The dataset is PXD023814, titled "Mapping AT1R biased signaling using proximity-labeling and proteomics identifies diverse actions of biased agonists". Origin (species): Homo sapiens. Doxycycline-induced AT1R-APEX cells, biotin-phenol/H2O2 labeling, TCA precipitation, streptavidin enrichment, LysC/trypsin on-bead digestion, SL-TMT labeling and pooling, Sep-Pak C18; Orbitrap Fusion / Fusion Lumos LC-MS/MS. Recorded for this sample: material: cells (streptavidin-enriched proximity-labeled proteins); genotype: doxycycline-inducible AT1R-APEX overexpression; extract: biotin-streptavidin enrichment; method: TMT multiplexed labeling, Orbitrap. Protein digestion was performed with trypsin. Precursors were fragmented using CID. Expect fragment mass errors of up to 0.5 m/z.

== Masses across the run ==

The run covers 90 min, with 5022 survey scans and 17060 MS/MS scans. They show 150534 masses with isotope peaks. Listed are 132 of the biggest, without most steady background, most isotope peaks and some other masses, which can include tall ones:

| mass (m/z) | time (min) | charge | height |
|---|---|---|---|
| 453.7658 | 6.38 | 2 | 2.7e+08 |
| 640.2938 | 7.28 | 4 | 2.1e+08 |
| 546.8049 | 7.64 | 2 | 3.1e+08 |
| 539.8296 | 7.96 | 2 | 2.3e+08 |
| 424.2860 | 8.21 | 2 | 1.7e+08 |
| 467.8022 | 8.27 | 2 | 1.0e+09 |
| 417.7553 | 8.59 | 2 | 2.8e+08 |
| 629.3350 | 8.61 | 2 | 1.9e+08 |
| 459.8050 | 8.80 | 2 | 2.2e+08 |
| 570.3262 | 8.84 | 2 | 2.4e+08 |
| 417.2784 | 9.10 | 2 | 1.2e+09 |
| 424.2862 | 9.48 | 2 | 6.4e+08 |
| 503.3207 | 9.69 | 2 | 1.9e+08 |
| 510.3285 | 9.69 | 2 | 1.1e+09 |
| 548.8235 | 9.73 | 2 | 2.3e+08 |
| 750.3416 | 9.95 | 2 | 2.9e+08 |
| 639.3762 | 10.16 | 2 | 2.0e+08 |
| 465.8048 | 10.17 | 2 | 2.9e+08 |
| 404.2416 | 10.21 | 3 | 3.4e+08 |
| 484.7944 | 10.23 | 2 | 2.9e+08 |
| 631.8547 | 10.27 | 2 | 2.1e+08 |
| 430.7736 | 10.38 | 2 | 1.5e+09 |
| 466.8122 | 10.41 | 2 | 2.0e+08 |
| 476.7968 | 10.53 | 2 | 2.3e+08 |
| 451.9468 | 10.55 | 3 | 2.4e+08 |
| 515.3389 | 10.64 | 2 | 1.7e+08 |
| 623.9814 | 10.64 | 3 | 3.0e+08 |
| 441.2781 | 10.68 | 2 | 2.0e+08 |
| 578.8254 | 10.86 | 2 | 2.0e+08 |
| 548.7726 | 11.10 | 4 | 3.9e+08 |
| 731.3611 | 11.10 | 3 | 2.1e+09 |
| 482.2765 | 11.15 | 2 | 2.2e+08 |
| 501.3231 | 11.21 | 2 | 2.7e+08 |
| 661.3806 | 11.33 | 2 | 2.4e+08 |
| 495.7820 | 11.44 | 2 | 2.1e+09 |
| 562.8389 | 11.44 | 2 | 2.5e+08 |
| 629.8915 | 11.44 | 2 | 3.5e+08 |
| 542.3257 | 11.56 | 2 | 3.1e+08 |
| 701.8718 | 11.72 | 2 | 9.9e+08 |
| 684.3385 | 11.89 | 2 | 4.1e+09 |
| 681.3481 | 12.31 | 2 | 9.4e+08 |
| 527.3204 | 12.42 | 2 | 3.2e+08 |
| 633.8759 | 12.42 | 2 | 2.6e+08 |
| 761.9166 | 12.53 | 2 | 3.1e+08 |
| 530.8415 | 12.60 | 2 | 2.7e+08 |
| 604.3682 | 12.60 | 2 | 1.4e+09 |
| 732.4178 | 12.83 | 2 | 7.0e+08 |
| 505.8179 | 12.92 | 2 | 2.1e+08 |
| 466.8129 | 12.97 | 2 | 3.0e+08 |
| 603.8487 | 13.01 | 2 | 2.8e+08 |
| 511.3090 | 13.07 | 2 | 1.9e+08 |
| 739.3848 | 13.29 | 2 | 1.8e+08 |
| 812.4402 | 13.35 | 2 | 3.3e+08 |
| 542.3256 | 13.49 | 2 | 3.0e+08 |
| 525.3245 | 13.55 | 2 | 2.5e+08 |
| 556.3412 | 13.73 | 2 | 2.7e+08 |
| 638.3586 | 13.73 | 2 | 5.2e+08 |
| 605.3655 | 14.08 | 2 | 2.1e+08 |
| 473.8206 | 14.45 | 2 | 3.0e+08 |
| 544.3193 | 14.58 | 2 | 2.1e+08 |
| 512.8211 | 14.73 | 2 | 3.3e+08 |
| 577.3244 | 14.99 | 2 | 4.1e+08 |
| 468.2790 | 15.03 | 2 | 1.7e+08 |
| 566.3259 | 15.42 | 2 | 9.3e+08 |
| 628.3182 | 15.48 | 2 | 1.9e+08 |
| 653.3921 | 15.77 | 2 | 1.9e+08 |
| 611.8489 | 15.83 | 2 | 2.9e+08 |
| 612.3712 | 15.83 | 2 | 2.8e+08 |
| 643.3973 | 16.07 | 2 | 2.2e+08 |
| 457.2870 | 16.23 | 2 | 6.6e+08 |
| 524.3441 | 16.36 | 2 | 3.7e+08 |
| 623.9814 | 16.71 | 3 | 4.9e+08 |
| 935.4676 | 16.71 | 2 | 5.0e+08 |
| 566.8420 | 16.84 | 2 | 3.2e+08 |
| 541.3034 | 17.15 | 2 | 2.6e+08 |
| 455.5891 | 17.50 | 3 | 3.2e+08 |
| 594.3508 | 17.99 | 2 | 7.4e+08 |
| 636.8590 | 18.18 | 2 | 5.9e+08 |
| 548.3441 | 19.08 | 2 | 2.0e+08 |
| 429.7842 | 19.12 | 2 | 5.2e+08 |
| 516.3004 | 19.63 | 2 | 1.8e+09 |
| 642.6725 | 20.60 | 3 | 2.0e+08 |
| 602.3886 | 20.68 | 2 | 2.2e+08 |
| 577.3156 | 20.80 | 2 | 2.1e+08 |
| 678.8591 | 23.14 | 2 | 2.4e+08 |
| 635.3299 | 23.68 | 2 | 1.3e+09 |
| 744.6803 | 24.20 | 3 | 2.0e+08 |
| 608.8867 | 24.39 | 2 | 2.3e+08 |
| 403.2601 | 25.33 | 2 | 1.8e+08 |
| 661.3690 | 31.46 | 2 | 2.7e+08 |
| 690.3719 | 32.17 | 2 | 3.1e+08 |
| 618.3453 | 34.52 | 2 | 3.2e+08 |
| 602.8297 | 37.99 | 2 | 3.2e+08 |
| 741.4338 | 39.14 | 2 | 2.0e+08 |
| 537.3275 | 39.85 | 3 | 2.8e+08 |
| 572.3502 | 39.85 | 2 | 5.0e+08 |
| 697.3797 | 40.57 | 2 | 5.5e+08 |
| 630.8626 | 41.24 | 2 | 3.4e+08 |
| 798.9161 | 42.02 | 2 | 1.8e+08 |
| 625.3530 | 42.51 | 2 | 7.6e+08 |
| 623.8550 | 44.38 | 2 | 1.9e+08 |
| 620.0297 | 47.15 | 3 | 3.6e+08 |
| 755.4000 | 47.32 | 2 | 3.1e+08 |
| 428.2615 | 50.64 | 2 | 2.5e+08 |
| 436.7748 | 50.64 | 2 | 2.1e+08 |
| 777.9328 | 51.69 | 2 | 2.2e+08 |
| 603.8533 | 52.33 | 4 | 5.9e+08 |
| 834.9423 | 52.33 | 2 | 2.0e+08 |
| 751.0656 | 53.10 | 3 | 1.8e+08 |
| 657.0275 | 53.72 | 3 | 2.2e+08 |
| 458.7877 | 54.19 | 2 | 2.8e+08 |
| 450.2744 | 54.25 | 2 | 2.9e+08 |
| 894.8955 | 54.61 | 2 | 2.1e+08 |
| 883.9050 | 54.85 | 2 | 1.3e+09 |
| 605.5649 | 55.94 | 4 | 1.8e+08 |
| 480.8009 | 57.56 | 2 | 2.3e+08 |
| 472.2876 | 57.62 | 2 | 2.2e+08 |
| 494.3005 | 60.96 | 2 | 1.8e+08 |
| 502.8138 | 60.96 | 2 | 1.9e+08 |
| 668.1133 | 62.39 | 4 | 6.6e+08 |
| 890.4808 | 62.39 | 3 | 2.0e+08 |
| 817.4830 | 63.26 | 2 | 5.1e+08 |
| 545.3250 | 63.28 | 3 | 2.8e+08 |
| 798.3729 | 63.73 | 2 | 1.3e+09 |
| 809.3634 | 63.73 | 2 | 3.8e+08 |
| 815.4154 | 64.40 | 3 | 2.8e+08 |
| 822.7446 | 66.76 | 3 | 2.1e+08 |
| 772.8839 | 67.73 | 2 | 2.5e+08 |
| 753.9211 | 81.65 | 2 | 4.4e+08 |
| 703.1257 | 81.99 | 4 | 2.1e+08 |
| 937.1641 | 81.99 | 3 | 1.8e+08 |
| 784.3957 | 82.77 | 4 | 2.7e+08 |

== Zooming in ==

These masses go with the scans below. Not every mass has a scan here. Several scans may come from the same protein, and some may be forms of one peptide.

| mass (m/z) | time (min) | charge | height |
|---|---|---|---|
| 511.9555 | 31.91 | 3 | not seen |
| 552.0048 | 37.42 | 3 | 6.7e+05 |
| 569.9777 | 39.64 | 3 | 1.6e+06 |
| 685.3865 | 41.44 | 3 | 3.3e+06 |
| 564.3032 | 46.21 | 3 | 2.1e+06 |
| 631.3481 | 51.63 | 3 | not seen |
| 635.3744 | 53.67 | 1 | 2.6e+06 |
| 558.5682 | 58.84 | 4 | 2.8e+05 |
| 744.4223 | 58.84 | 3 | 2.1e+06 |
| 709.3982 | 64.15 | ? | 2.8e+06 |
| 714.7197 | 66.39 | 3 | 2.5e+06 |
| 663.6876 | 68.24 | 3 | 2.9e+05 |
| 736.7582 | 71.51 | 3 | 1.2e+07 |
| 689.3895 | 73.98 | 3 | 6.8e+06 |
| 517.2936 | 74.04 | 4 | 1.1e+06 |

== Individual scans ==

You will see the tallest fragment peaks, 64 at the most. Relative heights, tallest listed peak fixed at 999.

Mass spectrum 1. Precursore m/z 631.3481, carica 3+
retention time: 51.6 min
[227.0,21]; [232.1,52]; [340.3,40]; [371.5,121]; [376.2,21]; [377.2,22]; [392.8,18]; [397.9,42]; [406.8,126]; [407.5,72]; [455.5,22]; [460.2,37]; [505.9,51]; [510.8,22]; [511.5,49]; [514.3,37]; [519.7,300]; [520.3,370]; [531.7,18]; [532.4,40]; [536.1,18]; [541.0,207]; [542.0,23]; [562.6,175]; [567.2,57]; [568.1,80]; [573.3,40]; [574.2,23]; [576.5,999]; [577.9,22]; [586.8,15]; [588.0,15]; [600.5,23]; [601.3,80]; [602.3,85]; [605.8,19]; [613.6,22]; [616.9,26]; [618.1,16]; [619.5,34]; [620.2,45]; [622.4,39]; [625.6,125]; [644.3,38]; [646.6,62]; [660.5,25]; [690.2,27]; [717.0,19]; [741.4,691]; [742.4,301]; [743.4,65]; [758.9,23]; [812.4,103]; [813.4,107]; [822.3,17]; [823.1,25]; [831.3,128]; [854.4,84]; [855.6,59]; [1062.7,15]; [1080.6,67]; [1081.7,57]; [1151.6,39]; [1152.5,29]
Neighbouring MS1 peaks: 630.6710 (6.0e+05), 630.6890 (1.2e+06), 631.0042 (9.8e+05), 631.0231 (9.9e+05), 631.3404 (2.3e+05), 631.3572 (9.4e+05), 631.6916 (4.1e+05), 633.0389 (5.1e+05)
Suggested sequence: (+229.16)-FHSPNPEIPALLDGR
Confidence: 99%
Lower-ranked matches: nothing close
From: Fatty acid synthase (FASN, P49327)
Fragment matches:
- 232.1: y(2)
- 460.2: y(4)
- 644.3: y(6)
- 741.4: y(7)
- 371.5: y(7) 2+
- 854.4: y(8)
- 1080.6: y(10)
- 541.0: y(10) 2+
- 377.2: b(1)
- 514.3: b(2)
- 601.3: b(3)
- 812.4: b(5)
- 406.8: b(5) 2+
- 519.7: b(7) 2+
- 1151.6: b(8)
- 576.5: b(8) 2+
- 660.5: b(10) 2+
- 831.3: b(13) 2+
- 510.8: b(7)-H2O 2+
- 625.6: precursor-H2O 3+
- 742.4: y(7) 13C
- 855.6: y(8) 13C
- 1081.7: y(10) 13C
- 1152.5: b(8) 13C

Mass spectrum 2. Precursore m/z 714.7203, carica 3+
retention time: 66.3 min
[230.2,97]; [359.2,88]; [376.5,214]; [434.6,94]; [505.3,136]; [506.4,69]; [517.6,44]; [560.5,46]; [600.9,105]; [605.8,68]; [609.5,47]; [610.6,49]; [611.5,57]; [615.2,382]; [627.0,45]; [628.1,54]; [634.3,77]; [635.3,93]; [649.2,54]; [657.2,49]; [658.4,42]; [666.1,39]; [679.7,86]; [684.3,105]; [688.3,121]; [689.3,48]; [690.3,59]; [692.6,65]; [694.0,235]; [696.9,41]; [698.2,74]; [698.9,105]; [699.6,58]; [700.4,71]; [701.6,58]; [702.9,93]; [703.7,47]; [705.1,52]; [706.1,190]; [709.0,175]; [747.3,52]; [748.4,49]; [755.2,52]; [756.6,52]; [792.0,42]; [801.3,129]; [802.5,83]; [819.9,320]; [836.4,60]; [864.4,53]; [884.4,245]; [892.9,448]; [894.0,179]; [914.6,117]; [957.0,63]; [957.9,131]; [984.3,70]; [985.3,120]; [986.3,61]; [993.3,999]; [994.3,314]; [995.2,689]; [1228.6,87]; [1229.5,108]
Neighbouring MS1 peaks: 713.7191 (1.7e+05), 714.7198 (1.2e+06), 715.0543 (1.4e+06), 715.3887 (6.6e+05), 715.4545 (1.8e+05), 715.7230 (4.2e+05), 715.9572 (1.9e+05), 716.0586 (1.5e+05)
Suggested sequence: (+229.16)-EGGSAGLIPSQFLEEK(+229.16), carrying a sodium ion in place of a proton (+21.982 Da) at an undetermined site
Confidence: 90%
Lower-ranked matches: nothing close
From: Protein PALS2 (PALS2, Q9NZW5)
Fragment matches:
- 376.5: y(1)
- 505.3: y(2)
- 1228.6: y(8)
- 615.2: y(8) 2+
- 756.6: y(11) 2+
- 792.0: y(12) 2+
- 892.9: y(15) 2+
- 359.2: b(1)
- 560.5: b(4)
- 688.3: b(6)
- 801.3: b(7)
- 914.6: b(8)
- 819.9: b(14) 2+
- 709.0: precursor-H2O 3+
- 689.3: b(6) 13C
- 802.5: b(7) 13C

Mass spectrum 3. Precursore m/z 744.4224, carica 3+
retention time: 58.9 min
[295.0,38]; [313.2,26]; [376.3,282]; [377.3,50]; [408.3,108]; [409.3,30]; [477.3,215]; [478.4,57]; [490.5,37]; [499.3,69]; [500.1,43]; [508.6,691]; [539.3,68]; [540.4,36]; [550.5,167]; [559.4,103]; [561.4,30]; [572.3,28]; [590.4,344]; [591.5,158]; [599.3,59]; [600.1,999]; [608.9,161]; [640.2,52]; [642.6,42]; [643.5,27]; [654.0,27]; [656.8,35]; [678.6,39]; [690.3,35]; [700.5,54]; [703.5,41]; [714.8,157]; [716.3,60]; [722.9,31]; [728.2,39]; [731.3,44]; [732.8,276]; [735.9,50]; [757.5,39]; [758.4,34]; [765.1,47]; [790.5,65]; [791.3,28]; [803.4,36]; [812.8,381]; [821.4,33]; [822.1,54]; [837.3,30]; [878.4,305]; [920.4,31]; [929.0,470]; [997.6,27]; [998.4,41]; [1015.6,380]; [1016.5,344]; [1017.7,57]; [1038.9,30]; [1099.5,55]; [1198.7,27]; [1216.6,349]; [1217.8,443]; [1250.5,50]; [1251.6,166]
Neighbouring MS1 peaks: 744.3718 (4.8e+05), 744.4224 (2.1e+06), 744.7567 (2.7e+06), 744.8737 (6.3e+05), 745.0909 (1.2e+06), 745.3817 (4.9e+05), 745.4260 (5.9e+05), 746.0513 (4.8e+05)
Suggested sequence: (+229.16)-AIEDVSGDTVPQSILTK(+229.16)
Confidence: 99%
Lower-ranked matches: nothing close
From: Programmed cell death 6-interacting protein (PDCD6IP, Q8WUM4)
Fragment matches:
- 376.3: y(1)
- 477.3: y(2)
- 590.4: y(3)
- 703.5: y(4)
- 790.5: y(5)
- 1015.6: y(7)
- 757.5: b(5)
- 559.4: b(9) 2+
- 1216.6: b(10)
- 821.4: b(14) 2+
- 878.4: b(15) 2+
- 929.0: b(16) 2+
- 997.6: y(7)-H2O
- 550.5: b(9)-H2O 2+
- 508.6: b(8) 2+ or y(7) 2+
- 377.3: y(1) 13C
- 478.4: y(2) 13C
- 591.5: y(3) 13C
- 791.3: y(5) 13C

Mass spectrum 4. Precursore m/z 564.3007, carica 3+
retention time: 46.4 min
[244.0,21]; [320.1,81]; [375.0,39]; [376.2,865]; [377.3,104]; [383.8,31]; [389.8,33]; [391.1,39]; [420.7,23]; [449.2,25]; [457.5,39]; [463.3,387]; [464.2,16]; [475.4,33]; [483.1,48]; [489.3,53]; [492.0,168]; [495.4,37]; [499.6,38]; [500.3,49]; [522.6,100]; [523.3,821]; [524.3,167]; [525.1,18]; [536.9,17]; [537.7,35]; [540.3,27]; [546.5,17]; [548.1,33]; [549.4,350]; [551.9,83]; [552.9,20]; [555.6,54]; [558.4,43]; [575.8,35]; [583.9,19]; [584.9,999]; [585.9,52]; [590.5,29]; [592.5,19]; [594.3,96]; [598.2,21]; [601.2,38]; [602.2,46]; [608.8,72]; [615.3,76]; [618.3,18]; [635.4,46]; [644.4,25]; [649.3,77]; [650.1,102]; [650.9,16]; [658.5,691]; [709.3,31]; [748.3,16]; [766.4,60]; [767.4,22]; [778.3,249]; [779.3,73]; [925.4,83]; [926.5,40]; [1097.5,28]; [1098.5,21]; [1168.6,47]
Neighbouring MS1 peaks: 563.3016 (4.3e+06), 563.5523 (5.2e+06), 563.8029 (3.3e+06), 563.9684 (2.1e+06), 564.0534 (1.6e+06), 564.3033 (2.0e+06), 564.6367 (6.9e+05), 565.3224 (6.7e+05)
Suggested sequence: (+229.16)-QAADYFGDAFK(+229.16)
Confidence: 99%
Lower-ranked matches: nothing close
From: Programmed cell death 6-interacting protein (PDCD6IP, Q8WUM4)
Fragment matches:
- 376.2: y(1)
- 523.3: y(2)
- 594.3: y(3)
- 709.3: y(4)
- 766.4: y(5)
- 383.8: y(5) 2+
- 500.3: b(3)
- 615.3: b(4)
- 778.3: b(5)
- 389.8: b(5) 2+
- 925.4: b(6)
- 463.3: b(6) 2+
- 492.0: b(7) 2+
- 1097.5: b(8)
- 549.4: b(8) 2+
- 1168.6: b(9)
- 584.9: b(9) 2+
- 658.5: b(10) 2+
- 540.3: b(8)-H2O 2+
- 575.8: b(9)-H2O 2+
- 649.3: b(10)-H2O 2+
- 377.3: y(1) 13C
- 524.3: y(2) 13C
- 767.4: y(5) 13C
- 779.3: b(5) 13C
- 926.5: b(6) 13C
- 1098.5: b(8) 13C

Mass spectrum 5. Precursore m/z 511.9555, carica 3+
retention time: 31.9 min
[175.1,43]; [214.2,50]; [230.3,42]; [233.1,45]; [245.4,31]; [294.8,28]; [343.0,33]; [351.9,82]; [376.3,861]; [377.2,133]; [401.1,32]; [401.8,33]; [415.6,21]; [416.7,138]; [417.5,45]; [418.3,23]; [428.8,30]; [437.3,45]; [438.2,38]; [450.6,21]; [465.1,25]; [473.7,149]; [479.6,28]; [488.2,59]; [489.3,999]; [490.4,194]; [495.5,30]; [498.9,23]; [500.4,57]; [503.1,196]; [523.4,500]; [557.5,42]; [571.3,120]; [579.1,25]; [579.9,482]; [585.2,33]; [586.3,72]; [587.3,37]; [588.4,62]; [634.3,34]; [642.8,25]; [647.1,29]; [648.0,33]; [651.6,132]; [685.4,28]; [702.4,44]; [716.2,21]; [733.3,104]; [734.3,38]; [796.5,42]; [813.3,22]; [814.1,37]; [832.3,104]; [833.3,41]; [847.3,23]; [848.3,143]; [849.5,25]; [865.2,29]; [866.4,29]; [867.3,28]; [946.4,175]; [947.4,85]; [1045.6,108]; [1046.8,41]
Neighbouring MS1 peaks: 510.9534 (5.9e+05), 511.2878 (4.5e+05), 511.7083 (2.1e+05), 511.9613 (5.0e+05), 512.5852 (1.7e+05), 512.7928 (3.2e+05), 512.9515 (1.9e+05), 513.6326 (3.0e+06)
Suggested sequence: TMQGSEVVNVLK(+229.16)
Confidence: 99%
Lower-ranked matches: nothing close
From: Programmed cell death 6-interacting protein (PDCD6IP, Q8WUM4)
Fragment matches:
- 376.3: y(1)
- 489.3: y(2)
- 588.4: y(3)
- 702.4: y(4)
- 351.9: y(4) 2+
- 651.6: y(10) 2+
- 233.1: b(2)
- 634.3: b(6)
- 733.3: b(7)
- 832.3: b(8)
- 416.7: b(8) 2+
- 946.4: b(9)
- 473.7: b(9) 2+
- 1045.6: b(10)
- 523.4: b(10) 2+
- 579.9: b(11) 2+
- 377.2: y(1) 13C
- 490.4: y(2) 13C
- 734.3: b(7) 13C
- 833.3: b(8) 13C
- 947.4: b(9) 13C

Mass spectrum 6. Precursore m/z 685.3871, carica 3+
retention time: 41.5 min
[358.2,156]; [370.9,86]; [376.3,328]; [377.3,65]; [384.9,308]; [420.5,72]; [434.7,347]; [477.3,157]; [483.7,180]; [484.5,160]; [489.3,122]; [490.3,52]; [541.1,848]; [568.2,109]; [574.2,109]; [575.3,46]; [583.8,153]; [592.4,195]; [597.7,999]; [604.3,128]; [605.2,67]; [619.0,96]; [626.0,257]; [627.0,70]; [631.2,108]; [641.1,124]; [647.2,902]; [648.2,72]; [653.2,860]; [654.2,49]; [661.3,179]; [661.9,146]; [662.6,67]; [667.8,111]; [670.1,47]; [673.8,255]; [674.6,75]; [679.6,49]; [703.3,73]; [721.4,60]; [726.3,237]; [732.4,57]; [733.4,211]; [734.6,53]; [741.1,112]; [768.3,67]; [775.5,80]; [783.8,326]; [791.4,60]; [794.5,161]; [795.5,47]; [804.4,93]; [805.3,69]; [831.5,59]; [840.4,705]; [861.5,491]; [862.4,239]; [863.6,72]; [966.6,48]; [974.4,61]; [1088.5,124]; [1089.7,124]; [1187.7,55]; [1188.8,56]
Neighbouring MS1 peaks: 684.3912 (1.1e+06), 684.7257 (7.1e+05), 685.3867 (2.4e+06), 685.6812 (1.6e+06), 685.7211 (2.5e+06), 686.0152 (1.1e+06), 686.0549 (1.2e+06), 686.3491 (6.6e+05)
Suggested sequence: (+229.16)-AIGC(+57.02)HVVNIGAEDLK(+229.16)
Confidence: 99%
Lower-ranked matches: nothing close
From: Plastin-2 (LCP1, P13796)
Fragment matches:
- 376.3: y(1)
- 489.3: y(2)
- 604.3: y(3)
- 733.4: y(4)
- 804.4: y(5)
- 861.5: y(6)
- 974.4: y(7)
- 1088.5: y(8)
- 1187.7: y(9)
- 631.2: b(4)
- 768.3: b(5)
- 384.9: b(5) 2+
- 434.7: b(6) 2+
- 966.6: b(7)
- 483.7: b(7) 2+
- 541.1: b(8) 2+
- 597.7: b(9) 2+
- 626.0: b(10) 2+
- 661.3: b(11) 2+
- 726.3: b(12) 2+
- 783.8: b(13) 2+
- 840.4: b(14) 2+
- 358.2: y(1)-H2O
- 679.6: precursor-H2O 3+
- 377.3: y(1) 13C
- 490.3: y(2) 13C
- 605.2: y(3) 13C
- 734.6: y(4) 13C
- 862.4: y(6) 13C

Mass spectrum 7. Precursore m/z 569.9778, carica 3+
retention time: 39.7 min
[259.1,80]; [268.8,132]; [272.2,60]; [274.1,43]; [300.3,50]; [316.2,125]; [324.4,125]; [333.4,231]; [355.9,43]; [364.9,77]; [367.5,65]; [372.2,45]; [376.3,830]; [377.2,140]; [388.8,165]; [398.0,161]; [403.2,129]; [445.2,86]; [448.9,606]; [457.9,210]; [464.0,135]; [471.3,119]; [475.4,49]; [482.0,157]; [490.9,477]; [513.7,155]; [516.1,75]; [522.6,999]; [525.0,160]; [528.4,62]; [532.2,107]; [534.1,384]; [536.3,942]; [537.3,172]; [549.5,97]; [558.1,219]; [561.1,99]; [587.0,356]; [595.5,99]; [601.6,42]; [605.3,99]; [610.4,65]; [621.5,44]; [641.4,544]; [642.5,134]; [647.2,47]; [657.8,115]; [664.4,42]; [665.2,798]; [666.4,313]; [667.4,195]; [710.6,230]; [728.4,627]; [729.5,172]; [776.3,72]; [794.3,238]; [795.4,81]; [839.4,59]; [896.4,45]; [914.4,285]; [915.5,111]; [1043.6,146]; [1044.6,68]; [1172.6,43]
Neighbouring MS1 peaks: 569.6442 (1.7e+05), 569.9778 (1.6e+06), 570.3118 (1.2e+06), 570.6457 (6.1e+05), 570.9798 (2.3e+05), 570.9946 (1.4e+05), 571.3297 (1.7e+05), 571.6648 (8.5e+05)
Suggested sequence: (+229.16)-AAVGLSWEEC(+57.02)K(+229.16)
Confidence: 99%
Lower-ranked matches: nothing close
From: Fatty acid synthase (FASN, P49327)
Fragment matches:
- 376.3: y(1)
- 536.3: y(2)
- 268.8: y(2) 2+
- 665.2: y(3)
- 333.4: y(3) 2+
- 794.3: y(4)
- 490.9: y(5) 2+
- 534.1: y(6) 2+
- 372.2: b(2)
- 471.3: b(3)
- 528.4: b(4)
- 641.4: b(5)
- 728.4: b(6)
- 364.9: b(6) 2+
- 914.4: b(7)
- 457.9: b(7) 2+
- 1043.6: b(8)
- 522.6: b(8) 2+
- 1172.6: b(9)
- 587.0: b(9) 2+
- 647.2: y(3)-H2O
- 776.3: y(4)-H2O
- 610.4: y(8)-H2O 2+
- 355.9: b(6)-H2O 2+
- 896.4: b(7)-H2O
- 448.9: b(7)-H2O 2+
- 657.8: b(10)-H2O 2+
- 377.2: y(1) 13C
- 537.3: y(2) 13C
- 642.5: b(5) 13C
- 666.4: y(3) 13C
- 729.5: b(6) 13C
- 795.4: y(4) 13C
- 915.5: b(7) 13C
- 1044.6: b(8) 13C

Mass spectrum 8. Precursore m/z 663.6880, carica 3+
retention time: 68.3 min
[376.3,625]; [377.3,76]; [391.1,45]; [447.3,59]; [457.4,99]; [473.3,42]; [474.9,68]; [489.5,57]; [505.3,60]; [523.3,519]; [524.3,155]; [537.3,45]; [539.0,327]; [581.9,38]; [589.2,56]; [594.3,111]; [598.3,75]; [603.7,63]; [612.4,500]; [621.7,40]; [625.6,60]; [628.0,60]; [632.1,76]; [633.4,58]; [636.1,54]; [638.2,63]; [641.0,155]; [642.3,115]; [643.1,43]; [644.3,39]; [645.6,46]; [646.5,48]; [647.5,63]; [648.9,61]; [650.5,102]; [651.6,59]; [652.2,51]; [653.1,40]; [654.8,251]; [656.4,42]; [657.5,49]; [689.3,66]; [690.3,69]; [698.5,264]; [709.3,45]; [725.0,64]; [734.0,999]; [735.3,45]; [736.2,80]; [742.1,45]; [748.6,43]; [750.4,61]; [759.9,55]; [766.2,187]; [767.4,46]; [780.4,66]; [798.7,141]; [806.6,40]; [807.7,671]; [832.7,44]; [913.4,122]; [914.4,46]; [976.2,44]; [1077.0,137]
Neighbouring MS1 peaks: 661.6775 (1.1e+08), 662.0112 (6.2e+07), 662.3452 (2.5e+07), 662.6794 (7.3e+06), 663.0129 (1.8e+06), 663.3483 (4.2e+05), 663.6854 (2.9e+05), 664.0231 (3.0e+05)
Compared with scan 4, this peptide measures about 298.16 Da heavier. Recurring here: that scan's y(1), y(2), y(3) and y(5). Moved by the same mass, divided by the ion's charge: that scan's b(6) 2+ to 612.4 (b(9) 2+ here), b(7) 2+ to 641.0 (b(10) 2+ here), b(8) 2+ to 698.5 (b(11) 2+ here), b(9) 2+ to 734.0 (b(12) 2+ here), b(10) 2+ to 807.7 (b(13) 2+ here).
Suggested sequence: (+229.16)-LANQAADYFGDAFK(+229.16)
Confidence: 99%
Lower-ranked matches: nothing close
From: Programmed cell death 6-interacting protein (PDCD6IP, Q8WUM4)
Fragment matches:
- 376.3: y(1)
- 523.3: y(2)
- 594.3: y(3)
- 766.2: y(5)
- 656.4: b(4)
- 612.4: b(9) 2+
- 641.0: b(10) 2+
- 698.5: b(11) 2+
- 734.0: b(12) 2+
- 807.7: b(13) 2+
- 457.4: b(7) 2+ or y(6) 2+
- 539.0: y(7) 2+ or b(8) 2+
- 798.7: b(13)-H2O 2+ or b(6)
- 913.4: y(6) or b(7)
- 377.3: y(1) 13C
- 524.3: y(2) 13C

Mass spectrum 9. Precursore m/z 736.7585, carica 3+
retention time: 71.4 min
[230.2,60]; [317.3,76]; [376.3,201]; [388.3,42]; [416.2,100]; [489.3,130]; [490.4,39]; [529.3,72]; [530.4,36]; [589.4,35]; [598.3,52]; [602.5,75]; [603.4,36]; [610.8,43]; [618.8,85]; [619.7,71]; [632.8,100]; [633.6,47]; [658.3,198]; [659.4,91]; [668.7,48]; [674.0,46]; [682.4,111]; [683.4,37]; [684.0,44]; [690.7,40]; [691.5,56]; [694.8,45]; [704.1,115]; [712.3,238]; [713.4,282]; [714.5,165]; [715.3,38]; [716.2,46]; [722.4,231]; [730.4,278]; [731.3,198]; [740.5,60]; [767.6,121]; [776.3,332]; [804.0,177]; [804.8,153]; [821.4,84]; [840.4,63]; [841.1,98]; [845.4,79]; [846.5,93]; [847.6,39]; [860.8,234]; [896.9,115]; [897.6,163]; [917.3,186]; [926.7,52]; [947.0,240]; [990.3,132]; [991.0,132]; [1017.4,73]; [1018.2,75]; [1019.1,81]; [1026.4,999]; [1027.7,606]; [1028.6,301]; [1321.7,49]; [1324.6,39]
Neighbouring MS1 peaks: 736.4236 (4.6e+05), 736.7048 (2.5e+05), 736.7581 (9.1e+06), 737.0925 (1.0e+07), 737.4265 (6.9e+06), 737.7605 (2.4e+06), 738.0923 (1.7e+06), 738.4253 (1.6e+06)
Suggested sequence: (+229.16)-SVIEQGGIQTVDQLIK(+229.16), carrying a sodium ion in place of a proton (+21.982 Da) at an undetermined site
Confidence: 90%
Lower-ranked matches: nothing close
From: Programmed cell death 6-interacting protein (PDCD6IP, Q8WUM4)
Fragment matches:
- 376.3: y(1)
- 489.3: y(2)
- 602.5: y(3)
- 730.4: y(4)
- 598.3: y(8) 2+
- 776.3: y(12) 2+
- 840.4: y(13) 2+
- 896.9: y(14) 2+
- 947.0: y(15) 2+
- 317.3: b(1)
- 416.2: b(2)
- 529.3: b(3)
- 658.3: b(4)
- 804.0: b(13) 2+
- 860.8: b(14) 2+
- 917.3: b(15) 2+
- 713.4: y(4)-NH3
- 589.4: y(8)-H2O 2+
- 388.3: a(2)
- 712.3: y(11) 2+ or y(4)-H2O
- 490.4: y(2) 13C
- 603.4: y(3) 13C
- 659.4: b(4) 13C
- 714.5: y(4)-NH3 13C

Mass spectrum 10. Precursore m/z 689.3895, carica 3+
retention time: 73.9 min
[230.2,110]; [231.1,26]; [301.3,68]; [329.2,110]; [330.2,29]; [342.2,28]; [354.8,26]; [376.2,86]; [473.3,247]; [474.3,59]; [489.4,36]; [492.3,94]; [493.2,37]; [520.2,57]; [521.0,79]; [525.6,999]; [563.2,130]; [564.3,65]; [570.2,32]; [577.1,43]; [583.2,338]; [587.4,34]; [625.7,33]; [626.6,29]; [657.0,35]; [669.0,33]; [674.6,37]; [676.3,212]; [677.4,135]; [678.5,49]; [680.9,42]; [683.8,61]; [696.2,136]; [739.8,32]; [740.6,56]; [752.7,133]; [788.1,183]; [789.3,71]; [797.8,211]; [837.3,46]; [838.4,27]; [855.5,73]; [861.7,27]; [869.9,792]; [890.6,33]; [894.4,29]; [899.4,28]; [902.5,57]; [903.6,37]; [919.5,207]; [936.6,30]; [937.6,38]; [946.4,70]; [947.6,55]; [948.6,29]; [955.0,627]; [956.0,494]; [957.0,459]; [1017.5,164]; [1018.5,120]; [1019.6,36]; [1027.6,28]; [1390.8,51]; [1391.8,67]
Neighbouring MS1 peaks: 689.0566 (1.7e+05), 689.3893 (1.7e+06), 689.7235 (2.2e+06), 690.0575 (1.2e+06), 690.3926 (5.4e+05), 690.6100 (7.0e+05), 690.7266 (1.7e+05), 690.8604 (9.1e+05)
Suggested sequence: (+229.16)-VYALPEDLVEVNPK(+229.16) + a sodium ion in place of a proton (+21.982 Da) (site open)
Confidence: 90%
Lower-ranked matches: nothing close
From: Plastin-2 (LCP1, P13796)
Fragment matches:
- 376.2: y(1)
- 473.3: y(2)
- 587.4: y(3)
- 936.6: y(6)
- 525.6: y(7) 2+
- 583.2: y(8) 2+
- 1390.8: y(10)
- 696.2: y(10) 2+
- 752.7: y(11) 2+
- 788.1: y(12) 2+
- 869.9: y(13) 2+
- 329.2: b(1)
- 492.3: b(2)
- 563.2: b(3)
- 676.3: b(4)
- 902.5: b(6)
- 1017.5: b(7)
- 740.6: b(11) 2+
- 797.8: b(12) 2+
- 919.5: y(6)-NH3
- 301.3: a(1)
- 493.2: b(2) 13C
- 564.3: b(3) 13C
- 903.6: b(6) 13C
- 1018.5: b(7) 13C

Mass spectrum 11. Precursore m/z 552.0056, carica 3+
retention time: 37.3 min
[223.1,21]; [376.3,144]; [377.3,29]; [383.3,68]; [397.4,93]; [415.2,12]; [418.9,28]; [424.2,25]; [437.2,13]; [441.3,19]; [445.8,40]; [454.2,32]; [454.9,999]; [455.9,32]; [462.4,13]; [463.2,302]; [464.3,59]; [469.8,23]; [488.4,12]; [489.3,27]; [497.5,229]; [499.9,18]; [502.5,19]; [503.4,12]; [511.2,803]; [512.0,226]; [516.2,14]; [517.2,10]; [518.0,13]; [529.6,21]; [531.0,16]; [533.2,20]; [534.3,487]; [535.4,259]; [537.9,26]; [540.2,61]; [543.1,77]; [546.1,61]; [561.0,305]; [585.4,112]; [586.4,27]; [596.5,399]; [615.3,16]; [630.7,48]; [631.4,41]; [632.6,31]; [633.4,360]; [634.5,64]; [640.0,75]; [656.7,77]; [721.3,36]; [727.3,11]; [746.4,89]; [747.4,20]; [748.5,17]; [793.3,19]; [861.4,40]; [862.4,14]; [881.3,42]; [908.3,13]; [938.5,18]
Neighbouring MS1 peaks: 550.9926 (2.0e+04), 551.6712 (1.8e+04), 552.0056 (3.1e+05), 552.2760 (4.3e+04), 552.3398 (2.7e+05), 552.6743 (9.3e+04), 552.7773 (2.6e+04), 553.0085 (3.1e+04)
Suggested sequence: (+229.16)-LLEAHDIVASK(+229.16)
Confidence: 90%
Lower-ranked matches: nothing close
From: Protein PALS2 (PALS2, Q9NZW5)
Fragment matches:
- 376.3: y(1)
- 463.2: y(2)
- 534.3: y(3)
- 633.4: y(4)
- 746.4: y(5)
- 861.4: y(6)
- 585.4: b(3)
- 397.4: b(5) 2+
- 454.9: b(6) 2+
- 511.2: b(7) 2+
- 561.0: b(8) 2+
- 596.5: b(9) 2+
- 640.0: b(10) 2+
- 377.3: y(1) 13C
- 464.3: y(2) 13C
- 586.4: b(3) 13C
- 634.5: y(4) 13C
- 747.4: y(5) 13C
- 862.4: y(6) 13C

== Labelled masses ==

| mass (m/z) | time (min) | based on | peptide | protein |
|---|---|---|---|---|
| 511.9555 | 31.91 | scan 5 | TMQGSEVVNVLK(+229.16) | PDCD6IP |
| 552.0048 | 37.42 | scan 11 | (+229.16)-LLEAHDIVASK(+229.16) | PALS2 |
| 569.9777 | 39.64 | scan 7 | (+229.16)-AAVGLSWEEC(+57.02)K(+229.16) | FASN |
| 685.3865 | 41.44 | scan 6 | (+229.16)-AIGC(+57.02)HVVNIGAEDLK(+229.16) | LCP1 |
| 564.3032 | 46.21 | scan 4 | (+229.16)-QAADYFGDAFK(+229.16) | PDCD6IP |
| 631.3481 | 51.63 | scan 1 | (+229.16)-FHSPNPEIPALLDGR | FASN |
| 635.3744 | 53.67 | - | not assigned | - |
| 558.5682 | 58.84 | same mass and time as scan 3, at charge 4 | (+229.16)-AIEDVSGDTVPQSILTK(+229.16) | PDCD6IP |
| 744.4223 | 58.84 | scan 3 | (+229.16)-AIEDVSGDTVPQSILTK(+229.16) | PDCD6IP |
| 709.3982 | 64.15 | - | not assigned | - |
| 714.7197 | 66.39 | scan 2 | (+229.16)-EGGSAGLIPSQFLEEK(+229.16) + a sodium ion in place of a proton (+21.982 Da) (site open) | PALS2 |
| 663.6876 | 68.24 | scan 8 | (+229.16)-LANQAADYFGDAFK(+229.16) | PDCD6IP |
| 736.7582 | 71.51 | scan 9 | (+229.16)-SVIEQGGIQTVDQLIK(+229.16) and a sodium ion in place of a proton (+21.982 Da), position not fixed by the fragments | PDCD6IP |
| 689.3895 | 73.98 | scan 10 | (+229.16)-VYALPEDLVEVNPK(+229.16) with a sodium ion in place of a proton (+21.982 Da); the site is not settled | LCP1 |
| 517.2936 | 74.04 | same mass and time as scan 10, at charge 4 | (+229.16)-VYALPEDLVEVNPK(+229.16) + a sodium ion in place of a proton (+21.982 Da) (site open) | LCP1 |

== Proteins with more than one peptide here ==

- Scans 1 and 7: 2 peptides of Fatty acid synthase (FASN, P49327). These scans cover residues 359-373 and 621-631 of its 2511 residues.
- Scans 2 and 11: 2 peptides of Protein PALS2 (PALS2, Q9NZW5). These scans cover residues 92-102 and 267-282 of its 540 residues.
- Scans 3, 4, 5, 8 and 9: 5 peptides of Programmed cell death 6-interacting protein (PDCD6IP, Q8WUM4). These scans cover residues 216-229, 404-420, 423-438 and 542-553 of its 868 residues.
- Scans 6 and 10: 2 peptides of Plastin-2 (LCP1, P13796). These scans cover residues 203-217 and 597-610 of its 627 residues.